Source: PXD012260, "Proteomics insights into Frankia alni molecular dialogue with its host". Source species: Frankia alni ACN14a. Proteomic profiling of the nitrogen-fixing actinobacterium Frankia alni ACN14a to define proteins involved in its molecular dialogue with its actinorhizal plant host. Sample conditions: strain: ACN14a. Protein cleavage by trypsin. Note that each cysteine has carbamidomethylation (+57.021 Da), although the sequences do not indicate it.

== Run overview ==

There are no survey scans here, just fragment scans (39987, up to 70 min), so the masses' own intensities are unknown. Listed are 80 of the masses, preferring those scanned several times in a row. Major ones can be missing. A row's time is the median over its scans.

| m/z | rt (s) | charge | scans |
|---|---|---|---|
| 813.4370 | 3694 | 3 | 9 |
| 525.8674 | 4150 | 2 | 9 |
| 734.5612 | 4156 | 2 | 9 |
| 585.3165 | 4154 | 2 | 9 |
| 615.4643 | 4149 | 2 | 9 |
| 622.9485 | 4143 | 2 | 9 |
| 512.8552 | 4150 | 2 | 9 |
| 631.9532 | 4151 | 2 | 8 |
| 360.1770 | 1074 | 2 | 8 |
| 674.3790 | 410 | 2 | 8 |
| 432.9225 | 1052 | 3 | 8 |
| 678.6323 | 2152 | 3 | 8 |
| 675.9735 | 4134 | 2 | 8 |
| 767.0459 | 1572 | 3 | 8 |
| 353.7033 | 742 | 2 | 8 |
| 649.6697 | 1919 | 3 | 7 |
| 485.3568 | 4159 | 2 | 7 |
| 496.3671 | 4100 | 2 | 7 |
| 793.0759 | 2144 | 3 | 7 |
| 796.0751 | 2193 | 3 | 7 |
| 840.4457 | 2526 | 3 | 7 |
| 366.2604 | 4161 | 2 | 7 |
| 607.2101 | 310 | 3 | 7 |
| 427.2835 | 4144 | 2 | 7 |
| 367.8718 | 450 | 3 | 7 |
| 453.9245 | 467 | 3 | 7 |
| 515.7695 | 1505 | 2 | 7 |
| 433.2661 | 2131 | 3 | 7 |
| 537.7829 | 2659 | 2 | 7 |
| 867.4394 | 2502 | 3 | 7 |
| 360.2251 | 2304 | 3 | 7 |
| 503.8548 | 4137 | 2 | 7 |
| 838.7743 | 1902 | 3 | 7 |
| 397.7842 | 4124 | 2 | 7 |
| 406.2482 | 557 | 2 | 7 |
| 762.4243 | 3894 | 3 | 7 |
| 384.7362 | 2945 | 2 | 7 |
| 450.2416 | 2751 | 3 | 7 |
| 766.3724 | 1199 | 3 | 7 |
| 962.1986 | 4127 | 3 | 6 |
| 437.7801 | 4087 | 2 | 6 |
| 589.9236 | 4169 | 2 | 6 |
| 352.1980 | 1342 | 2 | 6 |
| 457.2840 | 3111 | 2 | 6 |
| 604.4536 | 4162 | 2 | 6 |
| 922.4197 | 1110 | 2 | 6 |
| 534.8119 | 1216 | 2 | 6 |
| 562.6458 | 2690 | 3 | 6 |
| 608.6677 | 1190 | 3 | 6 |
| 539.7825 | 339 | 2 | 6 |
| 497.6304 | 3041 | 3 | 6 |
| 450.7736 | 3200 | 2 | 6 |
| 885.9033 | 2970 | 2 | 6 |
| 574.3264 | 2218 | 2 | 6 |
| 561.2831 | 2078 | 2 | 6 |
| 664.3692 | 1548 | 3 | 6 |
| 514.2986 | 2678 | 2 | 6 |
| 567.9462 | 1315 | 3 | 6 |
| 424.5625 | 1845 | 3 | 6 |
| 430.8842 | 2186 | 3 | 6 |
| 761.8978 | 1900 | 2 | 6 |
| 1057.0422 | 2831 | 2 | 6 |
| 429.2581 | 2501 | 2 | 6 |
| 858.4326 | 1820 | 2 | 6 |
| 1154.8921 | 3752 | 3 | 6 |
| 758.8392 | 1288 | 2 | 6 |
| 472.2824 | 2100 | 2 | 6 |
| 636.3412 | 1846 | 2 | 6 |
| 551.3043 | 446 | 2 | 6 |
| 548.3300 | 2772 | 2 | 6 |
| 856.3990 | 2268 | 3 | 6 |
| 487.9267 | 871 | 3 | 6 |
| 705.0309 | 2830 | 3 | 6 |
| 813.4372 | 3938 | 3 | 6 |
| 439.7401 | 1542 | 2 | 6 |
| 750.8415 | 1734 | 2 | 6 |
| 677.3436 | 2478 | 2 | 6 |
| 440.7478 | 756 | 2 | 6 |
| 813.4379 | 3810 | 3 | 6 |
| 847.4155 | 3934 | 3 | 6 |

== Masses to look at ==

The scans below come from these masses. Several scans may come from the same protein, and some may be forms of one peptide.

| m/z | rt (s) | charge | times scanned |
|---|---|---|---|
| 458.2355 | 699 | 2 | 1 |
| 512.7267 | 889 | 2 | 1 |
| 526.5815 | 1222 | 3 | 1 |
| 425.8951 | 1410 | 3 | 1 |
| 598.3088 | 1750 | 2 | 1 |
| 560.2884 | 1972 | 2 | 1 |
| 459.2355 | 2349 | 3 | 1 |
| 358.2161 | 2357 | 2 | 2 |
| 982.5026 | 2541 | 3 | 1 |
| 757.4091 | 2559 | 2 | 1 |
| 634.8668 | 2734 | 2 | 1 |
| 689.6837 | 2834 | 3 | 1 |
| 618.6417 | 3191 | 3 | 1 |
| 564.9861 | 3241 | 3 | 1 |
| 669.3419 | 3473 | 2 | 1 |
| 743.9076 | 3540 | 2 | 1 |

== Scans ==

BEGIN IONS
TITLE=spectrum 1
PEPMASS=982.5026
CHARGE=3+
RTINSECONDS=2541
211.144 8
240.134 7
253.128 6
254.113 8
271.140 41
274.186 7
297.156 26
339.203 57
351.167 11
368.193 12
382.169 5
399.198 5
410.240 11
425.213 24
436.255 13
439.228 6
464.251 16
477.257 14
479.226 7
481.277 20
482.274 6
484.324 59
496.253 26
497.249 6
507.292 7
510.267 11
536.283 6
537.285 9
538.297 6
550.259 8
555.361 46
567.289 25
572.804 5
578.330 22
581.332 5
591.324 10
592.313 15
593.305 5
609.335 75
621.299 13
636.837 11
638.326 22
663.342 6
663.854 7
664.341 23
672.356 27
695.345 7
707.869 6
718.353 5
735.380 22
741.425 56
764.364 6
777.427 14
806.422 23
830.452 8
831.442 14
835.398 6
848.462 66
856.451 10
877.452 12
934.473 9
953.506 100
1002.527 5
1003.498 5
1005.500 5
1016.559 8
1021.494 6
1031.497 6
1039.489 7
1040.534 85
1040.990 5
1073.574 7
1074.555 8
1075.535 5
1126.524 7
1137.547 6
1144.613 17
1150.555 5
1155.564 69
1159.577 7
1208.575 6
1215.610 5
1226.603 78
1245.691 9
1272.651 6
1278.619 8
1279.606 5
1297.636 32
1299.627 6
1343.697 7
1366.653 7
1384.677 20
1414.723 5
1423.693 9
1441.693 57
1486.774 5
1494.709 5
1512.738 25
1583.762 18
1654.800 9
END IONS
Best hit: no reliable match

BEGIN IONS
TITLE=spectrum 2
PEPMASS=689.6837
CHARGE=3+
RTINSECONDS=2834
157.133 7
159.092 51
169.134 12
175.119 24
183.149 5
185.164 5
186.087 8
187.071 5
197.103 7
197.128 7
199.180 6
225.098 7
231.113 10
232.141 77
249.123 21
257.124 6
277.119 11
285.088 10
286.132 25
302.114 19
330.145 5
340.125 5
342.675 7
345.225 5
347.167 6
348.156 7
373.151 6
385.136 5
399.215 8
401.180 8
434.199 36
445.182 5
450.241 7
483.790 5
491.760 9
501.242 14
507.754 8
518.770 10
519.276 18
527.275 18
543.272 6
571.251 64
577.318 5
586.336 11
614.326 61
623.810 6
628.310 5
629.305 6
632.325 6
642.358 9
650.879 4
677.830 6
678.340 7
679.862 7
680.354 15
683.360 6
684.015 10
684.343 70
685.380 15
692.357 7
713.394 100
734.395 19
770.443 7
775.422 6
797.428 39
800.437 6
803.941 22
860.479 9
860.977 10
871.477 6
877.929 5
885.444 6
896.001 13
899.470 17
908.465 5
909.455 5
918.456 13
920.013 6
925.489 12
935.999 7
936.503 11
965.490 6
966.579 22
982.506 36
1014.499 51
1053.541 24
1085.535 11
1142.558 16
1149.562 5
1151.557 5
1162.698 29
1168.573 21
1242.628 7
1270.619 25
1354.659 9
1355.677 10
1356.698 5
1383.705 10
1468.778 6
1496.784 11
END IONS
Best hit: GRESAIVWDAGQLLHSDGR
Certainty: firm, 99%
Source protein: Aminoglycoside phosphotransferase domain-containing protein (FRAAL4141, Q0RI88)
Ion assignments:
175.12,y_1
232.14,y_2
347.17,y_3
434.20,y_4
286.13,y_5++
684.34,y_6
342.68,y_6++
797.43,y_7
399.22,y_7++
925.49,y_8
982.51,y_9
491.76,y_9++
1053.54,y_10
527.28,y_10++
1168.57,y_11
1354.66,y_12
677.83,y_12++
501.24,b_5
614.33,b_6
713.39,b_7
899.47,b_8
450.24,b_8++
1014.50,b_9
507.75,b_9++
1085.54,b_10
543.27,b_10++
1142.56,b_11
1270.62,b_12
1383.71,b_13
692.36,b_13++
1496.78,b_14
918.46,b_17++
908.47,y_8-NH3
197.10,b_2-NH3
909.46,b_17-H2O++
871.48,a_8
1242.63,a_12
684.02,prec-NH3+++
186.09,internal GQ
187.07,internal DA
225.10,internal HS
257.12,internal AGQ
302.11,internal WD
340.13,internal HSD
373.15,internal WDA
401.18,internal VWD
159.09,W immonium

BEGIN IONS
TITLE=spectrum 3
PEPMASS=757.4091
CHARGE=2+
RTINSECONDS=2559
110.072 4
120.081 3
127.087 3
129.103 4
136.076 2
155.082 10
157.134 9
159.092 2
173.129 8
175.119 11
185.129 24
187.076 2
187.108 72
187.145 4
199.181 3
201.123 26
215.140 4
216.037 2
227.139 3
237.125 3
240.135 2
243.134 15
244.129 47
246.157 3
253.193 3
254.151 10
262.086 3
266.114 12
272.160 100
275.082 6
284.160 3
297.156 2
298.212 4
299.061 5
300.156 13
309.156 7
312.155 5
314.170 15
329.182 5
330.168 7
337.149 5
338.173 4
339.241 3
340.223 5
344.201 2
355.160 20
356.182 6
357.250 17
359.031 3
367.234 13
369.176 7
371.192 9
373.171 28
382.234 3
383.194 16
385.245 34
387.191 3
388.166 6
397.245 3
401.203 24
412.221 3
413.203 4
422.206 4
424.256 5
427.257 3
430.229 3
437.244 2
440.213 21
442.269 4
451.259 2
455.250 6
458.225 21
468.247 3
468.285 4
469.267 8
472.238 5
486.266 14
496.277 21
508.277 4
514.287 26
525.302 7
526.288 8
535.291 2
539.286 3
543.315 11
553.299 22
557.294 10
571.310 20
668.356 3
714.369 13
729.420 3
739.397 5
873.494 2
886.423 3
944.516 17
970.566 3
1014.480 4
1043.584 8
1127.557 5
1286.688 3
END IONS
Best hit: unassigned

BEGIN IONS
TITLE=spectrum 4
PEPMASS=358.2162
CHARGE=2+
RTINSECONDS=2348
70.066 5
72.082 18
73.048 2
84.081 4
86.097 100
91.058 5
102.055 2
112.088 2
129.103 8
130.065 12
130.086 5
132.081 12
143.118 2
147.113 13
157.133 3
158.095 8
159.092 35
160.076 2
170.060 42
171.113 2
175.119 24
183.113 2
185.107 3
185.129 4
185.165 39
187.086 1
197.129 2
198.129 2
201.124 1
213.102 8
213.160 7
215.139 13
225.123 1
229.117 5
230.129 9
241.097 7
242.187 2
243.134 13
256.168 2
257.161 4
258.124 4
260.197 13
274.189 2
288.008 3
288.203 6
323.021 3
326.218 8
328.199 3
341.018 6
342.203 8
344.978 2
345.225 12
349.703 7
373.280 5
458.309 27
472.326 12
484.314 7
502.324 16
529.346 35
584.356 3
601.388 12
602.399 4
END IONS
Best hit: no confident match

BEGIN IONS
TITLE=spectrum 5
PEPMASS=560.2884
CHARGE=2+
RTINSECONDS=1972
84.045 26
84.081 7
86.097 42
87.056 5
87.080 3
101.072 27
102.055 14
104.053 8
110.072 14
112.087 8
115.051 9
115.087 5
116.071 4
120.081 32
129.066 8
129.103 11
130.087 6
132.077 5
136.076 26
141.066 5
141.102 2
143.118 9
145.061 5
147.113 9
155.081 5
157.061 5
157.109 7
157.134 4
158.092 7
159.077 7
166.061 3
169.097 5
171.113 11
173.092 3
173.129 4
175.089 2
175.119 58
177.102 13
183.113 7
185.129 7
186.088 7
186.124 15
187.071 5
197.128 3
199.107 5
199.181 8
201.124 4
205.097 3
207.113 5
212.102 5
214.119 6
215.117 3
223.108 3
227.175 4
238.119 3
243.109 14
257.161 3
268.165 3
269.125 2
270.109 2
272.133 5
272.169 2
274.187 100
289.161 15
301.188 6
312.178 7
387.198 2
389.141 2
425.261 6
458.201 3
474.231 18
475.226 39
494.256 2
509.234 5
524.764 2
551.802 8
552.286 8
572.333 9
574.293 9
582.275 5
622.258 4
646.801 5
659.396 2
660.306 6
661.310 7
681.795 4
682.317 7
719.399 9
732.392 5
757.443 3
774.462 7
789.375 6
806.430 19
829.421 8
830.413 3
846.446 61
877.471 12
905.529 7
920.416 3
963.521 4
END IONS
Best hit: GGQASFFLHR
Certainty: firm, 99%
Source protein: HTH-type transcriptional regulator (FRAAL1491, Q0RQM7)
Ion assignments:
175.12,y_1
312.18,y_2
425.26,y_3
572.33,y_4
719.40,y_5
806.43,y_6
877.47,y_7
115.05,b_2
243.11,b_3
157.11,y_1-H2O
158.09,y_1-NH3
87.06,a_2
215.12,a_3
84.05,Q-NH3 immonium
86.10,L/I immonium
101.07,Q immonium
110.07,H immonium
112.09,R-NH3 immonium
120.08,F immonium

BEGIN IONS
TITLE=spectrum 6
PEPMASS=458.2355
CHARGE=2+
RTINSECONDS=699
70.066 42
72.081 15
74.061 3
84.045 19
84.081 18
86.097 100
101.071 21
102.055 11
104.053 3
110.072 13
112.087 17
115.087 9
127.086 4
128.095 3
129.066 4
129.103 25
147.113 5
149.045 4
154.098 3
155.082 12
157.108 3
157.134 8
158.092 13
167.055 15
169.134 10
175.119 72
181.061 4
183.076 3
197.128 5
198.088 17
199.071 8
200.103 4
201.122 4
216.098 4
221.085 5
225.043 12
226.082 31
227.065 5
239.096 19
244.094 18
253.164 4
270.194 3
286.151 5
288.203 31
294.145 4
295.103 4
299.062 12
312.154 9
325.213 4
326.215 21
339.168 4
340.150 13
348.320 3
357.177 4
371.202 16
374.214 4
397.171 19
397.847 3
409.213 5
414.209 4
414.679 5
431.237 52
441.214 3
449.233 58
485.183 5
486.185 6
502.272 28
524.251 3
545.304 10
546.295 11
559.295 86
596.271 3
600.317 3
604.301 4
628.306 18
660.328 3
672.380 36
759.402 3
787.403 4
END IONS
Best hit: QDLGAGAQR
Certainty: firm, 99%
Source protein: Aminoglycoside phosphotransferase domain-containing protein (FRAAL4141, Q0RI88)
Ion assignments:
175.12,y_1
374.21,y_3
431.24,y_4
502.27,y_5
559.30,y_6
672.38,y_7
787.40,y_8
244.09,b_2
357.18,b_3
157.11,y_1-H2O
158.09,y_1-NH3
286.15,y_2-NH3
414.21,y_4-NH3
226.08,b_2-H2O
227.07,b_2-NH3
339.17,b_3-H2O
340.15,b_3-NH3
397.17,b_4-NH3
524.25,b_6-H2O
596.27,b_7-NH3
101.07,a_1
216.10,a_2
449.23,prec-H2O++
129.07,internal GA
200.10,internal AQ
84.05,Q-NH3 immonium
86.10,L/I immonium
112.09,R-NH3 immonium
Likely co-fragmented peptide: RVDQELR, 2+, precursor 458.25. Ions: y_2 288.20, b_3 371.20, y_4 545.30, b_5 628.31, y_5 660.33, y_6 759.40

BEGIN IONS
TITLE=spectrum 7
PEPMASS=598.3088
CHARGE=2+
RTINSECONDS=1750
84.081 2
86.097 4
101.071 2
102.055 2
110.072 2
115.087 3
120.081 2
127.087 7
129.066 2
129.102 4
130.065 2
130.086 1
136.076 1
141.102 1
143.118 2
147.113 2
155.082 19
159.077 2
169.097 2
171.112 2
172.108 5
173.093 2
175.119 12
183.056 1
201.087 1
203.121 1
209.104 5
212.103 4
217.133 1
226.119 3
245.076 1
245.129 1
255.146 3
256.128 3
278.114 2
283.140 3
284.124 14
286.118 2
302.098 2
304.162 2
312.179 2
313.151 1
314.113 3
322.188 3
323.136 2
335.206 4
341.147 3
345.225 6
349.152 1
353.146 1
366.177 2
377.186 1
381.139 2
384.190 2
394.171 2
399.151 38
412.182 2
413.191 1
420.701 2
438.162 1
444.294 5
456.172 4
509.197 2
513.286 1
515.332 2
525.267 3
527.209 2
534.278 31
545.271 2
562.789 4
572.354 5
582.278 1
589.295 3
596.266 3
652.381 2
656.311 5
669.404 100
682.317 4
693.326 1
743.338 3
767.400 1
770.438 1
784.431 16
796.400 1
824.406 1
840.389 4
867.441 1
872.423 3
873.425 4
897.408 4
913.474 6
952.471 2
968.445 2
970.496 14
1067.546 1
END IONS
Best hit: AGPGEDPGAVGLR
Certainty: firm, 99%
Source protein: Aminoglycoside phosphotransferase domain-containing protein (FRAAL4141, Q0RI88)
Ion assignments:
175.12,y_1
345.23,y_3
444.29,y_4
515.33,y_5
572.35,y_6
669.40,y_7
335.21,y_7++
784.43,y_8
913.47,y_9
970.50,y_10
1067.55,y_11
534.28,y_11++
562.79,y_12++
129.07,b_2
226.12,b_3
283.14,b_4
412.18,b_5
527.21,b_6
652.38,y_7-NH3
767.40,y_8-NH3
525.27,y_11-H2O++
394.17,b_5-H2O
509.20,b_6-H2O
101.07,a_2
255.15,a_4
384.19,a_5
127.09,internal GP-CO
143.12,internal AV-CO
155.08,internal GP
171.11,internal AV
212.10,internal GPG
245.08,internal ED
284.12,internal PGE
302.10,internal GED
341.15,internal GPGE
399.15,internal PGED
86.10,L/I immonium
102.06,E immonium

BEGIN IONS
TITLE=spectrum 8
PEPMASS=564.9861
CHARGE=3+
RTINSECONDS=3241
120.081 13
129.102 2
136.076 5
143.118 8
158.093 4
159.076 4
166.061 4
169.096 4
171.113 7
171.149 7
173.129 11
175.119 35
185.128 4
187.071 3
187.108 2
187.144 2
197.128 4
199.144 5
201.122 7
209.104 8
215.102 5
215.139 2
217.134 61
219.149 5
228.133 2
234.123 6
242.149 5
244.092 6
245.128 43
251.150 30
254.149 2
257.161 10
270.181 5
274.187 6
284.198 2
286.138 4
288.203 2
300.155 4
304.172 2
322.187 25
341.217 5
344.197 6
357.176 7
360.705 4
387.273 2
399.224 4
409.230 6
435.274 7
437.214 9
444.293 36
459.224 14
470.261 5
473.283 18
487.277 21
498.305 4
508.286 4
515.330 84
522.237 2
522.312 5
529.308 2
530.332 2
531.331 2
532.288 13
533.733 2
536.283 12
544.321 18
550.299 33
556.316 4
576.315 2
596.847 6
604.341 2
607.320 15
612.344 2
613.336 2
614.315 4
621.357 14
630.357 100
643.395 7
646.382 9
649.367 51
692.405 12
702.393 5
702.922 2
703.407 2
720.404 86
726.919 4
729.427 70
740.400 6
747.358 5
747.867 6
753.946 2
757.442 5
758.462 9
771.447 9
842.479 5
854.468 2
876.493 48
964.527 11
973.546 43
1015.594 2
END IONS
Best hit: LHALDVAPFVDAGIVR
Certainty: firm, 99%
Source protein: Aminoglycoside phosphotransferase domain-containing protein (FRAAL4141, Q0RI88)
Ion assignments:
175.12,y_1
274.19,y_2
387.27,y_3
444.29,y_4
515.33,y_5
630.36,y_6
729.43,y_7
876.49,y_8
973.55,y_9
487.28,y_9++
251.15,b_2
322.19,b_3
435.27,b_4
550.30,b_5
649.37,b_6
720.40,b_7
360.71,b_7++
409.23,b_8++
964.53,b_9
158.09,y_1-NH3
257.16,y_2-NH3
498.31,y_5-NH3
612.34,y_6-H2O
613.34,y_6-NH3
532.29,b_5-H2O
702.39,b_7-H2O
692.41,a_7
143.12,internal VA-CO
159.08,internal DA-CO
169.10,internal AP
171.11,internal VA
185.13,internal AL
187.07,internal DA
187.11,internal DV-CO
209.10,internal HA
215.10,internal DV
217.13,internal PF-CO
242.15,internal AGI
244.09,internal DAG
245.13,internal PF
270.18,internal GIV
286.14,internal DVA
300.16,internal ALD
341.22,internal AGIV
344.20,internal PFV
357.18,internal DAGI
399.22,internal ALDV
437.21,internal HALD
459.22,internal PFVD
120.08,F immonium

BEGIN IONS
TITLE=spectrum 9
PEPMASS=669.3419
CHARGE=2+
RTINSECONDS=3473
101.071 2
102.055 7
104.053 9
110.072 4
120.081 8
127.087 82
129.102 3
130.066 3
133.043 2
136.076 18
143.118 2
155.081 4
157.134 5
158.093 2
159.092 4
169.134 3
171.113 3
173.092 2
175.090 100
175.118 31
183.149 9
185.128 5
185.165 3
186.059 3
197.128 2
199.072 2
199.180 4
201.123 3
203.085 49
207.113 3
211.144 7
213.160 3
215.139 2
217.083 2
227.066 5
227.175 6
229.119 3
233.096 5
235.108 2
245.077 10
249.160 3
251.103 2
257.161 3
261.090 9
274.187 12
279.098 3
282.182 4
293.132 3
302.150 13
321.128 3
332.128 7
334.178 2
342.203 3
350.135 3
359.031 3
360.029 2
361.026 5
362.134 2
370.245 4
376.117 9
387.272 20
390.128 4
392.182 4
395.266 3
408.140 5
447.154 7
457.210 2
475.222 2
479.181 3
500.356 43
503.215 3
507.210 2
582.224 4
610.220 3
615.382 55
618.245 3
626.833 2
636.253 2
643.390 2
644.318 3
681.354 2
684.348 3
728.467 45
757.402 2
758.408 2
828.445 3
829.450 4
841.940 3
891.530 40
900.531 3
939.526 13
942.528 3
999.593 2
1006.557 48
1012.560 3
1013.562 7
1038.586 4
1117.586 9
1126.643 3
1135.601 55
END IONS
Best hit: AMEDYIDILVR
Certainty: firm, 99%
Source protein: Aminoglycoside phosphotransferase domain-containing protein (FRAAL4141, Q0RI88)
Ion assignments:
175.12,y_1
274.19,y_2
387.27,y_3
500.36,y_4
615.38,y_5
728.47,y_6
891.53,y_7
1006.56,y_8
1135.60,y_9
203.09,b_2
332.13,b_3
447.15,b_4
610.22,b_5
158.09,y_1-NH3
257.16,y_2-NH3
370.25,y_3-NH3
1117.59,y_9-H2O
175.09,a_2
582.22,a_5
185.17,internal LV-CO
199.18,internal IL-CO
201.12,internal ID-CO
213.16,internal LV
217.08,internal ED-CO
227.07,internal ED-H2O
227.18,internal IL
229.12,internal ID
233.10,internal ME-CO
245.08,internal ED
251.10,internal DY-CO
261.09,internal ME
279.10,internal DY
342.20,internal IDI
376.12,internal MED
390.13,internal EDY-H2O
392.18,internal DYI
408.14,internal EDY
507.21,internal DYID
102.06,E immonium
104.05,M immonium
136.08,Y immonium
Likely co-fragmented peptide: LPIALALGWPER, 2+, precursor 668.39. Ions: b_2 211.14, b_4 395.27, y_5 644.32, y_6 757.40, y_9 1012.56

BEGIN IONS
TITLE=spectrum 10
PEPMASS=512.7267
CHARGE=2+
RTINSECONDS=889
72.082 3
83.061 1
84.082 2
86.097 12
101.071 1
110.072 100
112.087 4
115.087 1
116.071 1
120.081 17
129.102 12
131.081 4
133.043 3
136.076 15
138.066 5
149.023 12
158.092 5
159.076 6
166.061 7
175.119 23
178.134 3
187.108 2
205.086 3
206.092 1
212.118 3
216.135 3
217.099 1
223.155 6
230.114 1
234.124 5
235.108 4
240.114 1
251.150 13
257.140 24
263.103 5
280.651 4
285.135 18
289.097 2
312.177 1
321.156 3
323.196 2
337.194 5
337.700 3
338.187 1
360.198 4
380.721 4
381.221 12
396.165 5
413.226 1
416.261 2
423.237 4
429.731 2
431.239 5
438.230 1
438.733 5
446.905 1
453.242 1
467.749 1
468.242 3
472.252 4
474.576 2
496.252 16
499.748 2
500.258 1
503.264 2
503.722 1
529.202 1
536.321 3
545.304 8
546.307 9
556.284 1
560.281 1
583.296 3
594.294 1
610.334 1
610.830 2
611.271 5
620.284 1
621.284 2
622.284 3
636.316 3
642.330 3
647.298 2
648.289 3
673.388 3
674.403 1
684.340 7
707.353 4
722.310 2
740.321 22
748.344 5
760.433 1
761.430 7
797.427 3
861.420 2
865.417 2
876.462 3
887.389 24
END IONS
Best hit: HFEDSAYR
Certainty: firm, 99%
Source protein: Aminoglycoside phosphotransferase domain-containing protein (FRAAL4141, Q0RI88)
Ion assignments:
175.12,y_1
496.25,y_4
740.32,y_6
887.39,y_7
285.14,b_2
529.20,b_4
158.09,y_1-NH3
321.16,y_2-NH3
240.11,y_4-NH3++
722.31,y_6-H2O
396.17,b_3-H2O
257.14,a_2
503.72,prec-H2O++
131.08,internal SA-CO
159.08,internal SA
235.11,internal AY
110.07,H immonium
112.09,R-NH3 immonium
120.08,F immonium
136.08,Y immonium

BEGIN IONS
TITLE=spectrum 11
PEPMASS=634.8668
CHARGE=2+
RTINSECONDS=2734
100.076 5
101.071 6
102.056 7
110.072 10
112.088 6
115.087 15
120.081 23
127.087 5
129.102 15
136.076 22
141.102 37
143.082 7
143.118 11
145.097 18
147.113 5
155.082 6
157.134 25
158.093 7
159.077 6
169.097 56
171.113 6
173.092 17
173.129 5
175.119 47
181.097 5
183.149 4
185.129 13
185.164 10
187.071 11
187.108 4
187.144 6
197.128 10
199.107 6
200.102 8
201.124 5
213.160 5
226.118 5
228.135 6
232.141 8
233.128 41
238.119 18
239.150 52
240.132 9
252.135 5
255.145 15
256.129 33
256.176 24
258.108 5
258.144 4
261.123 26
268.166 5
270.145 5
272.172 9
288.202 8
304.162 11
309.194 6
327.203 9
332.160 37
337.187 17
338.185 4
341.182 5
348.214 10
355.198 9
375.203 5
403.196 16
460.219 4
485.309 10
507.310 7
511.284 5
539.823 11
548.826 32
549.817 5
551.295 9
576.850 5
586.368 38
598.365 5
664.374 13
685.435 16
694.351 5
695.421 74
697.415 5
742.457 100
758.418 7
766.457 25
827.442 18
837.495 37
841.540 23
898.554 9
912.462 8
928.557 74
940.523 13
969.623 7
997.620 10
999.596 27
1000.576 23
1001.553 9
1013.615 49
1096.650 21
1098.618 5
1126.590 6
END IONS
Best hit: ATPASVGVGQLLR
Certainty: firm, 99%
Source protein: HTH-type transcriptional regulator (FRAAL1491, Q0RQM7)
Ion assignments:
175.12,y_1
288.20,y_2
586.37,y_5
685.44,y_6
742.46,y_7
928.56,y_9
999.60,y_10
1096.65,y_11
548.83,y_11++
173.09,b_2
270.15,b_3
341.18,b_4
158.09,y_1-NH3
539.82,y_11-H2O++
155.08,b_2-H2O
252.14,b_3-H2O
145.10,a_2
238.12,internal PAS-H2O
256.13,internal PAS
258.14,internal ASV
355.20,internal PASV
511.28,internal PASVGV
101.07,Q immonium
112.09,R-NH3 immonium
Likely co-fragmented peptide: GIPYAAPPVGGLR, 2+, precursor 634.36. Ions: b_2 171.11, b_3 268.17, y_6 598.37, y_7 695.42, y_8 766.46, y_9 837.50

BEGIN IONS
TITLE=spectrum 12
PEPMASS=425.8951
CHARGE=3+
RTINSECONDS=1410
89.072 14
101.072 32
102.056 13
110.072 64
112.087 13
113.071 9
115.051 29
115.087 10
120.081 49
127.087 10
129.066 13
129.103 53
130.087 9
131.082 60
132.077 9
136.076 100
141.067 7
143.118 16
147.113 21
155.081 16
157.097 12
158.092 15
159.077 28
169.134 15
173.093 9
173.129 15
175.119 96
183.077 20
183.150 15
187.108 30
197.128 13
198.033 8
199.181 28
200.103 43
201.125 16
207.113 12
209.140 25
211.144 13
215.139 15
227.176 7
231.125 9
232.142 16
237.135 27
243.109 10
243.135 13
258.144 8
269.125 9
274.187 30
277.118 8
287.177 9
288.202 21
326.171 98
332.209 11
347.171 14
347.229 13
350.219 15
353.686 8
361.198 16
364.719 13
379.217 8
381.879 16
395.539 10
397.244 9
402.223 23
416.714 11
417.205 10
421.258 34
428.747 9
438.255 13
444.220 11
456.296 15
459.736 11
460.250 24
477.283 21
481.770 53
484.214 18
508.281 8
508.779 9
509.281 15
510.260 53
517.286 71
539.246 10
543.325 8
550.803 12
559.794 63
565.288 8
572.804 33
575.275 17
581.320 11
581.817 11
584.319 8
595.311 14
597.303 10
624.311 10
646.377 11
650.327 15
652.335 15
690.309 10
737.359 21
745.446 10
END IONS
Against scan 5, the neutral mass is about 156.10 Da heavier. The peaks in common include scan 5's b_2, b_3 and y_1.
Best hit: GGQASFFLHRR
Certainty: good, 90%
Source protein: HTH-type transcriptional regulator (FRAAL1491, Q0RQM7)
Ion assignments:
175.12,y_1
364.72,y_5++
438.26,y_6++
481.77,y_7++
517.29,y_8++
581.32,y_9++
115.05,b_2
243.11,b_3
158.09,y_1-NH3
508.28,y_8-H2O++
508.78,y_8-NH3++
572.80,y_9-NH3++
101.07,Q immonium
110.07,H immonium
112.09,R-NH3 immonium
120.08,F immonium
581.82,y_9++ iso1
Likely co-fragmented peptide: HVIAYDDGEVR, 3+, precursor 425.21. Ions: b_2 237.14, y_2 274.19, b_3 350.22, b_4 421.26, y_4 460.25, y_5 575.28, b_5 584.32, y_6 690.31

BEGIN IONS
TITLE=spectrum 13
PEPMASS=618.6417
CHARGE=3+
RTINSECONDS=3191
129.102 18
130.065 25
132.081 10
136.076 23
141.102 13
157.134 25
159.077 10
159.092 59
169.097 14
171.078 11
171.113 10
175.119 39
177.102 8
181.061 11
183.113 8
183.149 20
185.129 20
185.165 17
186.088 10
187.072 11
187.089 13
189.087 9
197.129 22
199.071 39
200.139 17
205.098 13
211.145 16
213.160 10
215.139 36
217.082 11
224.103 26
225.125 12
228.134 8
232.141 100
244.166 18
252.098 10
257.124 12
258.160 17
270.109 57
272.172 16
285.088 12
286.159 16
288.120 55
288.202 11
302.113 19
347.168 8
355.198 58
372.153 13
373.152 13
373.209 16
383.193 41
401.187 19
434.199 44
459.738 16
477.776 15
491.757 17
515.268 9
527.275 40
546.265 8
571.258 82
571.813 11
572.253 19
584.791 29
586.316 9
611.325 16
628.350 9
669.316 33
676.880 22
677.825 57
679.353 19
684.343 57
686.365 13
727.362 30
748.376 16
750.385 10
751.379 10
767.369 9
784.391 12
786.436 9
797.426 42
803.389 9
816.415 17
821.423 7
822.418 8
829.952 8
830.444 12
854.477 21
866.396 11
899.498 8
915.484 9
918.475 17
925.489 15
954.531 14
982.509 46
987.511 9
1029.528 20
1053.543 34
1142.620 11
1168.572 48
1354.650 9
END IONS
Relative to scan 2, this peptide measures about 213.13 Da lighter. Shared peaks include scan 2's y_8, y_9, y_9++, y_10, y_10++, y_11, y_12 and y_12++. Moved by the same mass: scan 2's b_5 to 288.12 (b_3 here).
Best hit: ESAIVWDAGQLLHSDGR
Certainty: firm, 99%
Source protein: Aminoglycoside phosphotransferase domain-containing protein (FRAAL4141, Q0RI88)
Ion assignments:
175.12,y_1
232.14,y_2
347.17,y_3
434.20,y_4
571.26,y_5
684.34,y_6
797.43,y_7
925.49,y_8
982.51,y_9
491.76,y_9++
1053.54,y_10
527.28,y_10++
1168.57,y_11
584.79,y_11++
1354.65,y_12
677.83,y_12++
727.36,y_13++
217.08,b_2
288.12,b_3
669.32,y_12-NH3++
199.07,b_2-H2O
270.11,b_3-H2O
383.19,b_4-H2O
189.09,a_2
157.13,internal AI-CO
159.08,internal SA
185.13,internal AI
185.17,internal IV-CO
186.09,internal GQ
187.07,internal DA
213.16,internal IV
257.12,internal AGQ
302.11,internal WD
372.15,internal DAGQ
373.15,internal WDA
159.09,W immonium

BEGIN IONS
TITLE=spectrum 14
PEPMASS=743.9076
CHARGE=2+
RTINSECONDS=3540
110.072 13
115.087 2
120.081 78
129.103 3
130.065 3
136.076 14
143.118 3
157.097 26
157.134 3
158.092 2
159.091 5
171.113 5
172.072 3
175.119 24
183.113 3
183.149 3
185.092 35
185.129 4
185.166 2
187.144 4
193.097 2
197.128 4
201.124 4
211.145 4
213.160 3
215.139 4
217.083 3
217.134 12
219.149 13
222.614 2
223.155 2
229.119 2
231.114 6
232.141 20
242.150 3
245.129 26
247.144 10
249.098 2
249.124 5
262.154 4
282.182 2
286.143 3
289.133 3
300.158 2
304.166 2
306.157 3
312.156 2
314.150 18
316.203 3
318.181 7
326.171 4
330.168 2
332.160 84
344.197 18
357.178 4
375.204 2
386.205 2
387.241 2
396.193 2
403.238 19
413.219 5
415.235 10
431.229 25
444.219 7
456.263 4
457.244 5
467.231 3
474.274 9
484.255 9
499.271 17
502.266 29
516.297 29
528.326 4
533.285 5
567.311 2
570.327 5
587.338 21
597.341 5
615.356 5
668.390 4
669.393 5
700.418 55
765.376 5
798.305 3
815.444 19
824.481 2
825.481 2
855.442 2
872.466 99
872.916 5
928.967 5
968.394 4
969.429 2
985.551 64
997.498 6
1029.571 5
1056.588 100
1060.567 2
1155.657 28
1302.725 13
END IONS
Best hit: SPFVALGDLAPLMR
Certainty: firm, 99%
Source protein: Aminoglycoside phosphotransferase domain-containing protein (FRAAL4141, Q0RI88)
Ion assignments:
175.12,y_1
306.16,y_2
516.30,y_4
587.34,y_5
700.42,y_6
815.44,y_7
872.47,y_8
985.55,y_9
1056.59,y_10
1155.66,y_11
1302.73,y_12
185.09,b_2
332.16,b_3
431.23,b_4
502.27,b_5
615.36,b_6
158.09,y_1-NH3
289.13,y_2-NH3
499.27,y_4-NH3
855.44,y_8-NH3
314.15,b_3-H2O
413.22,b_4-H2O
484.26,b_5-H2O
597.34,b_6-H2O
157.10,a_2
304.17,a_3
403.24,a_4
474.27,a_5
143.12,internal VA-CO
157.13,internal AL-CO
171.11,internal VA
183.15,internal PL-CO
185.13,internal AL
201.12,internal DL-CO
211.15,internal PL
217.13,internal PF-CO
219.15,internal FV-CO
229.12,internal DL
242.15,internal ALG
245.13,internal PF
247.14,internal FV
282.18,internal LAP
300.16,internal DLA
318.18,internal FVA
344.20,internal PFV
357.18,internal ALGD
415.24,internal PFVA
120.08,F immonium

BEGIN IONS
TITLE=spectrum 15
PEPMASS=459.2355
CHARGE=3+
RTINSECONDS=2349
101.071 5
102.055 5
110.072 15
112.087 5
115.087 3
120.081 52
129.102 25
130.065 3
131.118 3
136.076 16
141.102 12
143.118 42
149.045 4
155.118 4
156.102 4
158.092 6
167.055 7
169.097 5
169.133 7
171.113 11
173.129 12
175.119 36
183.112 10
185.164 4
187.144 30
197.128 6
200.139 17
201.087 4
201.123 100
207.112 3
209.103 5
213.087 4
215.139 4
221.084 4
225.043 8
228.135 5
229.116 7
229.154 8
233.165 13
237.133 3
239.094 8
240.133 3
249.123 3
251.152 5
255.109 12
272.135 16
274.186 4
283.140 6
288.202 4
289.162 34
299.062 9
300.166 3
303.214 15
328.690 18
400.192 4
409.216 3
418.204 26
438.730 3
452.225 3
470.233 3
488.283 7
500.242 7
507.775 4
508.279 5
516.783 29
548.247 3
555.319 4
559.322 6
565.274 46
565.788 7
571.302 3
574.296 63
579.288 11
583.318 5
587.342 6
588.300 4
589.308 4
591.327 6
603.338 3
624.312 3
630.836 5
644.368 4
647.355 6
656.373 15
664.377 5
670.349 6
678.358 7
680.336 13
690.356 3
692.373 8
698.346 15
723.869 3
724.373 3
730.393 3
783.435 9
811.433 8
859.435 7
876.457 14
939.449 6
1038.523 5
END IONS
Best hit: DLDRPTLFENR
Certainty: firm, 99%
Source protein: HTH-type transcriptional regulator (FRAAL1491, Q0RQM7)
Ion assignments:
175.12,y_1
289.16,y_2
418.20,y_3
565.27,y_4
283.14,y_4++
678.36,y_5
876.46,y_7
438.73,y_7++
516.78,y_8++
574.30,y_9++
630.84,y_10++
229.12,b_2
500.24,b_4
698.35,b_6
811.43,b_7
158.09,y_1-NH3
272.14,y_2-NH3
400.19,y_3-H2O
548.25,y_4-NH3
859.44,y_7-NH3
507.78,y_8-H2O++
565.79,y_9-NH3++
579.29,b_5-H2O
680.34,b_6-H2O
201.12,a_2
670.35,a_6
783.44,a_7
187.14,internal TL-CO
197.13,internal TL-H2O
215.14,internal TL
470.23,internal DRPT
588.30,internal PTLFE
102.06,E immonium
112.09,R-NH3 immonium
120.08,F immonium

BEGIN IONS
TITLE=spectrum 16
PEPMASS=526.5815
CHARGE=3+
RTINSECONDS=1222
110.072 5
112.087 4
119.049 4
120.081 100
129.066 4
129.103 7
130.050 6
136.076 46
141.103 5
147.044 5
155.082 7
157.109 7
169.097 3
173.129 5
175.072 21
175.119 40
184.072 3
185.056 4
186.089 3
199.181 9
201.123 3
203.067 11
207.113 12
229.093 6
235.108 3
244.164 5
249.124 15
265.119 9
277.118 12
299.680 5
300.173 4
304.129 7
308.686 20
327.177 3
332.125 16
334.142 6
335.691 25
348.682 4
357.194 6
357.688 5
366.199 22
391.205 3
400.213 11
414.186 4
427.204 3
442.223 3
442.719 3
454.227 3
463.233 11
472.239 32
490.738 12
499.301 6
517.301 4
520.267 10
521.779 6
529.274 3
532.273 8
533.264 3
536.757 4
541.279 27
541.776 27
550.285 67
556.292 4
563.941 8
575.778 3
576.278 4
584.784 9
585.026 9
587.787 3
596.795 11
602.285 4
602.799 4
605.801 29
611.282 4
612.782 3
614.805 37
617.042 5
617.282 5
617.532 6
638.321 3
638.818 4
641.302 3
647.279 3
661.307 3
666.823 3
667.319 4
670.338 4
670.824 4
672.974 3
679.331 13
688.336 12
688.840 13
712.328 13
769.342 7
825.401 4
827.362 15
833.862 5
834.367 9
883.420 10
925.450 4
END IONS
Best hit: DSFEGVPDDERRR
Certainty: firm, 99%
Source protein: Aminoglycoside phosphotransferase domain-containing protein (FRAAL4141, Q0RI88)
Ion assignments:
175.12,y_1
244.16,y_3++
308.69,y_4++
366.20,y_5++
472.24,y_7++
550.29,y_9++
614.81,y_10++
688.34,y_11++
203.07,b_2
157.11,y_1-H2O
299.68,y_4-H2O++
300.17,y_4-NH3++
357.19,y_5-H2O++
357.69,y_5-NH3++
463.23,y_7-H2O++
541.28,y_9-H2O++
541.78,y_9-NH3++
605.80,y_10-H2O++
679.33,y_11-H2O++
185.06,b_2-H2O
332.13,b_3-H2O
175.07,a_2
207.11,internal SF-CO
235.11,internal SF
249.12,internal FE-CO
277.12,internal FE
334.14,internal FEG
112.09,R-NH3 immonium
120.08,F immonium
688.84,y_11++ iso1

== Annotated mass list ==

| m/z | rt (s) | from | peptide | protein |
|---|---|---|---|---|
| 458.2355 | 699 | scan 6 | QDLGAGAQR | Aminoglycoside phosphotransferase domain-containing protein (Q0RI88) |
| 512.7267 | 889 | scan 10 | HFEDSAYR | Aminoglycoside phosphotransferase domain-containing protein (Q0RI88) |
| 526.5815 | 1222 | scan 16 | DSFEGVPDDERRR | Aminoglycoside phosphotransferase domain-containing protein (Q0RI88) |
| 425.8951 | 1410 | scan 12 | GGQASFFLHRR | HTH-type transcriptional regulator (Q0RQM7) |
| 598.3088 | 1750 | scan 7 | AGPGEDPGAVGLR | Aminoglycoside phosphotransferase domain-containing protein (Q0RI88) |
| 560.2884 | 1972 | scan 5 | GGQASFFLHR | HTH-type transcriptional regulator (Q0RQM7) |
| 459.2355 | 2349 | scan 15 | DLDRPTLFENR | HTH-type transcriptional regulator (Q0RQM7) |
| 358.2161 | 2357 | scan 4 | not assigned | - |
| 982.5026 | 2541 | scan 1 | not assigned | - |
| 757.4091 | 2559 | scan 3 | not assigned | - |
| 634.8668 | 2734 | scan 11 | ATPASVGVGQLLR | HTH-type transcriptional regulator (Q0RQM7) |
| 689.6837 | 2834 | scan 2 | GRESAIVWDAGQLLHSDGR | Aminoglycoside phosphotransferase domain-containing protein (Q0RI88) |
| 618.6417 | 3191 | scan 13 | ESAIVWDAGQLLHSDGR | Aminoglycoside phosphotransferase domain-containing protein (Q0RI88) |
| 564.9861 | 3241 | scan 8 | LHALDVAPFVDAGIVR | Aminoglycoside phosphotransferase domain-containing protein (Q0RI88) |
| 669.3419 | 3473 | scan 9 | AMEDYIDILVR | Aminoglycoside phosphotransferase domain-containing protein (Q0RI88) |
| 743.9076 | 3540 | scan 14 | SPFVALGDLAPLMR | Aminoglycoside phosphotransferase domain-containing protein (Q0RI88) |

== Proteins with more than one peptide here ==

- Scans 2, 6, 7, 8, 9, 10, 13, 14 and 16: 9 peptides of Aminoglycoside phosphotransferase domain-containing protein (FRAAL4141, Q0RI88). These scans cover residues 104-164, 190-208, 234-247 and 343-351 of its 448 residues.
- Scans 5, 11, 12 and 15: 4 peptides of HTH-type transcriptional regulator (FRAAL1491, Q0RQM7). These scans cover residues 13-25, 204-214 and 304-314 of its 498 residues.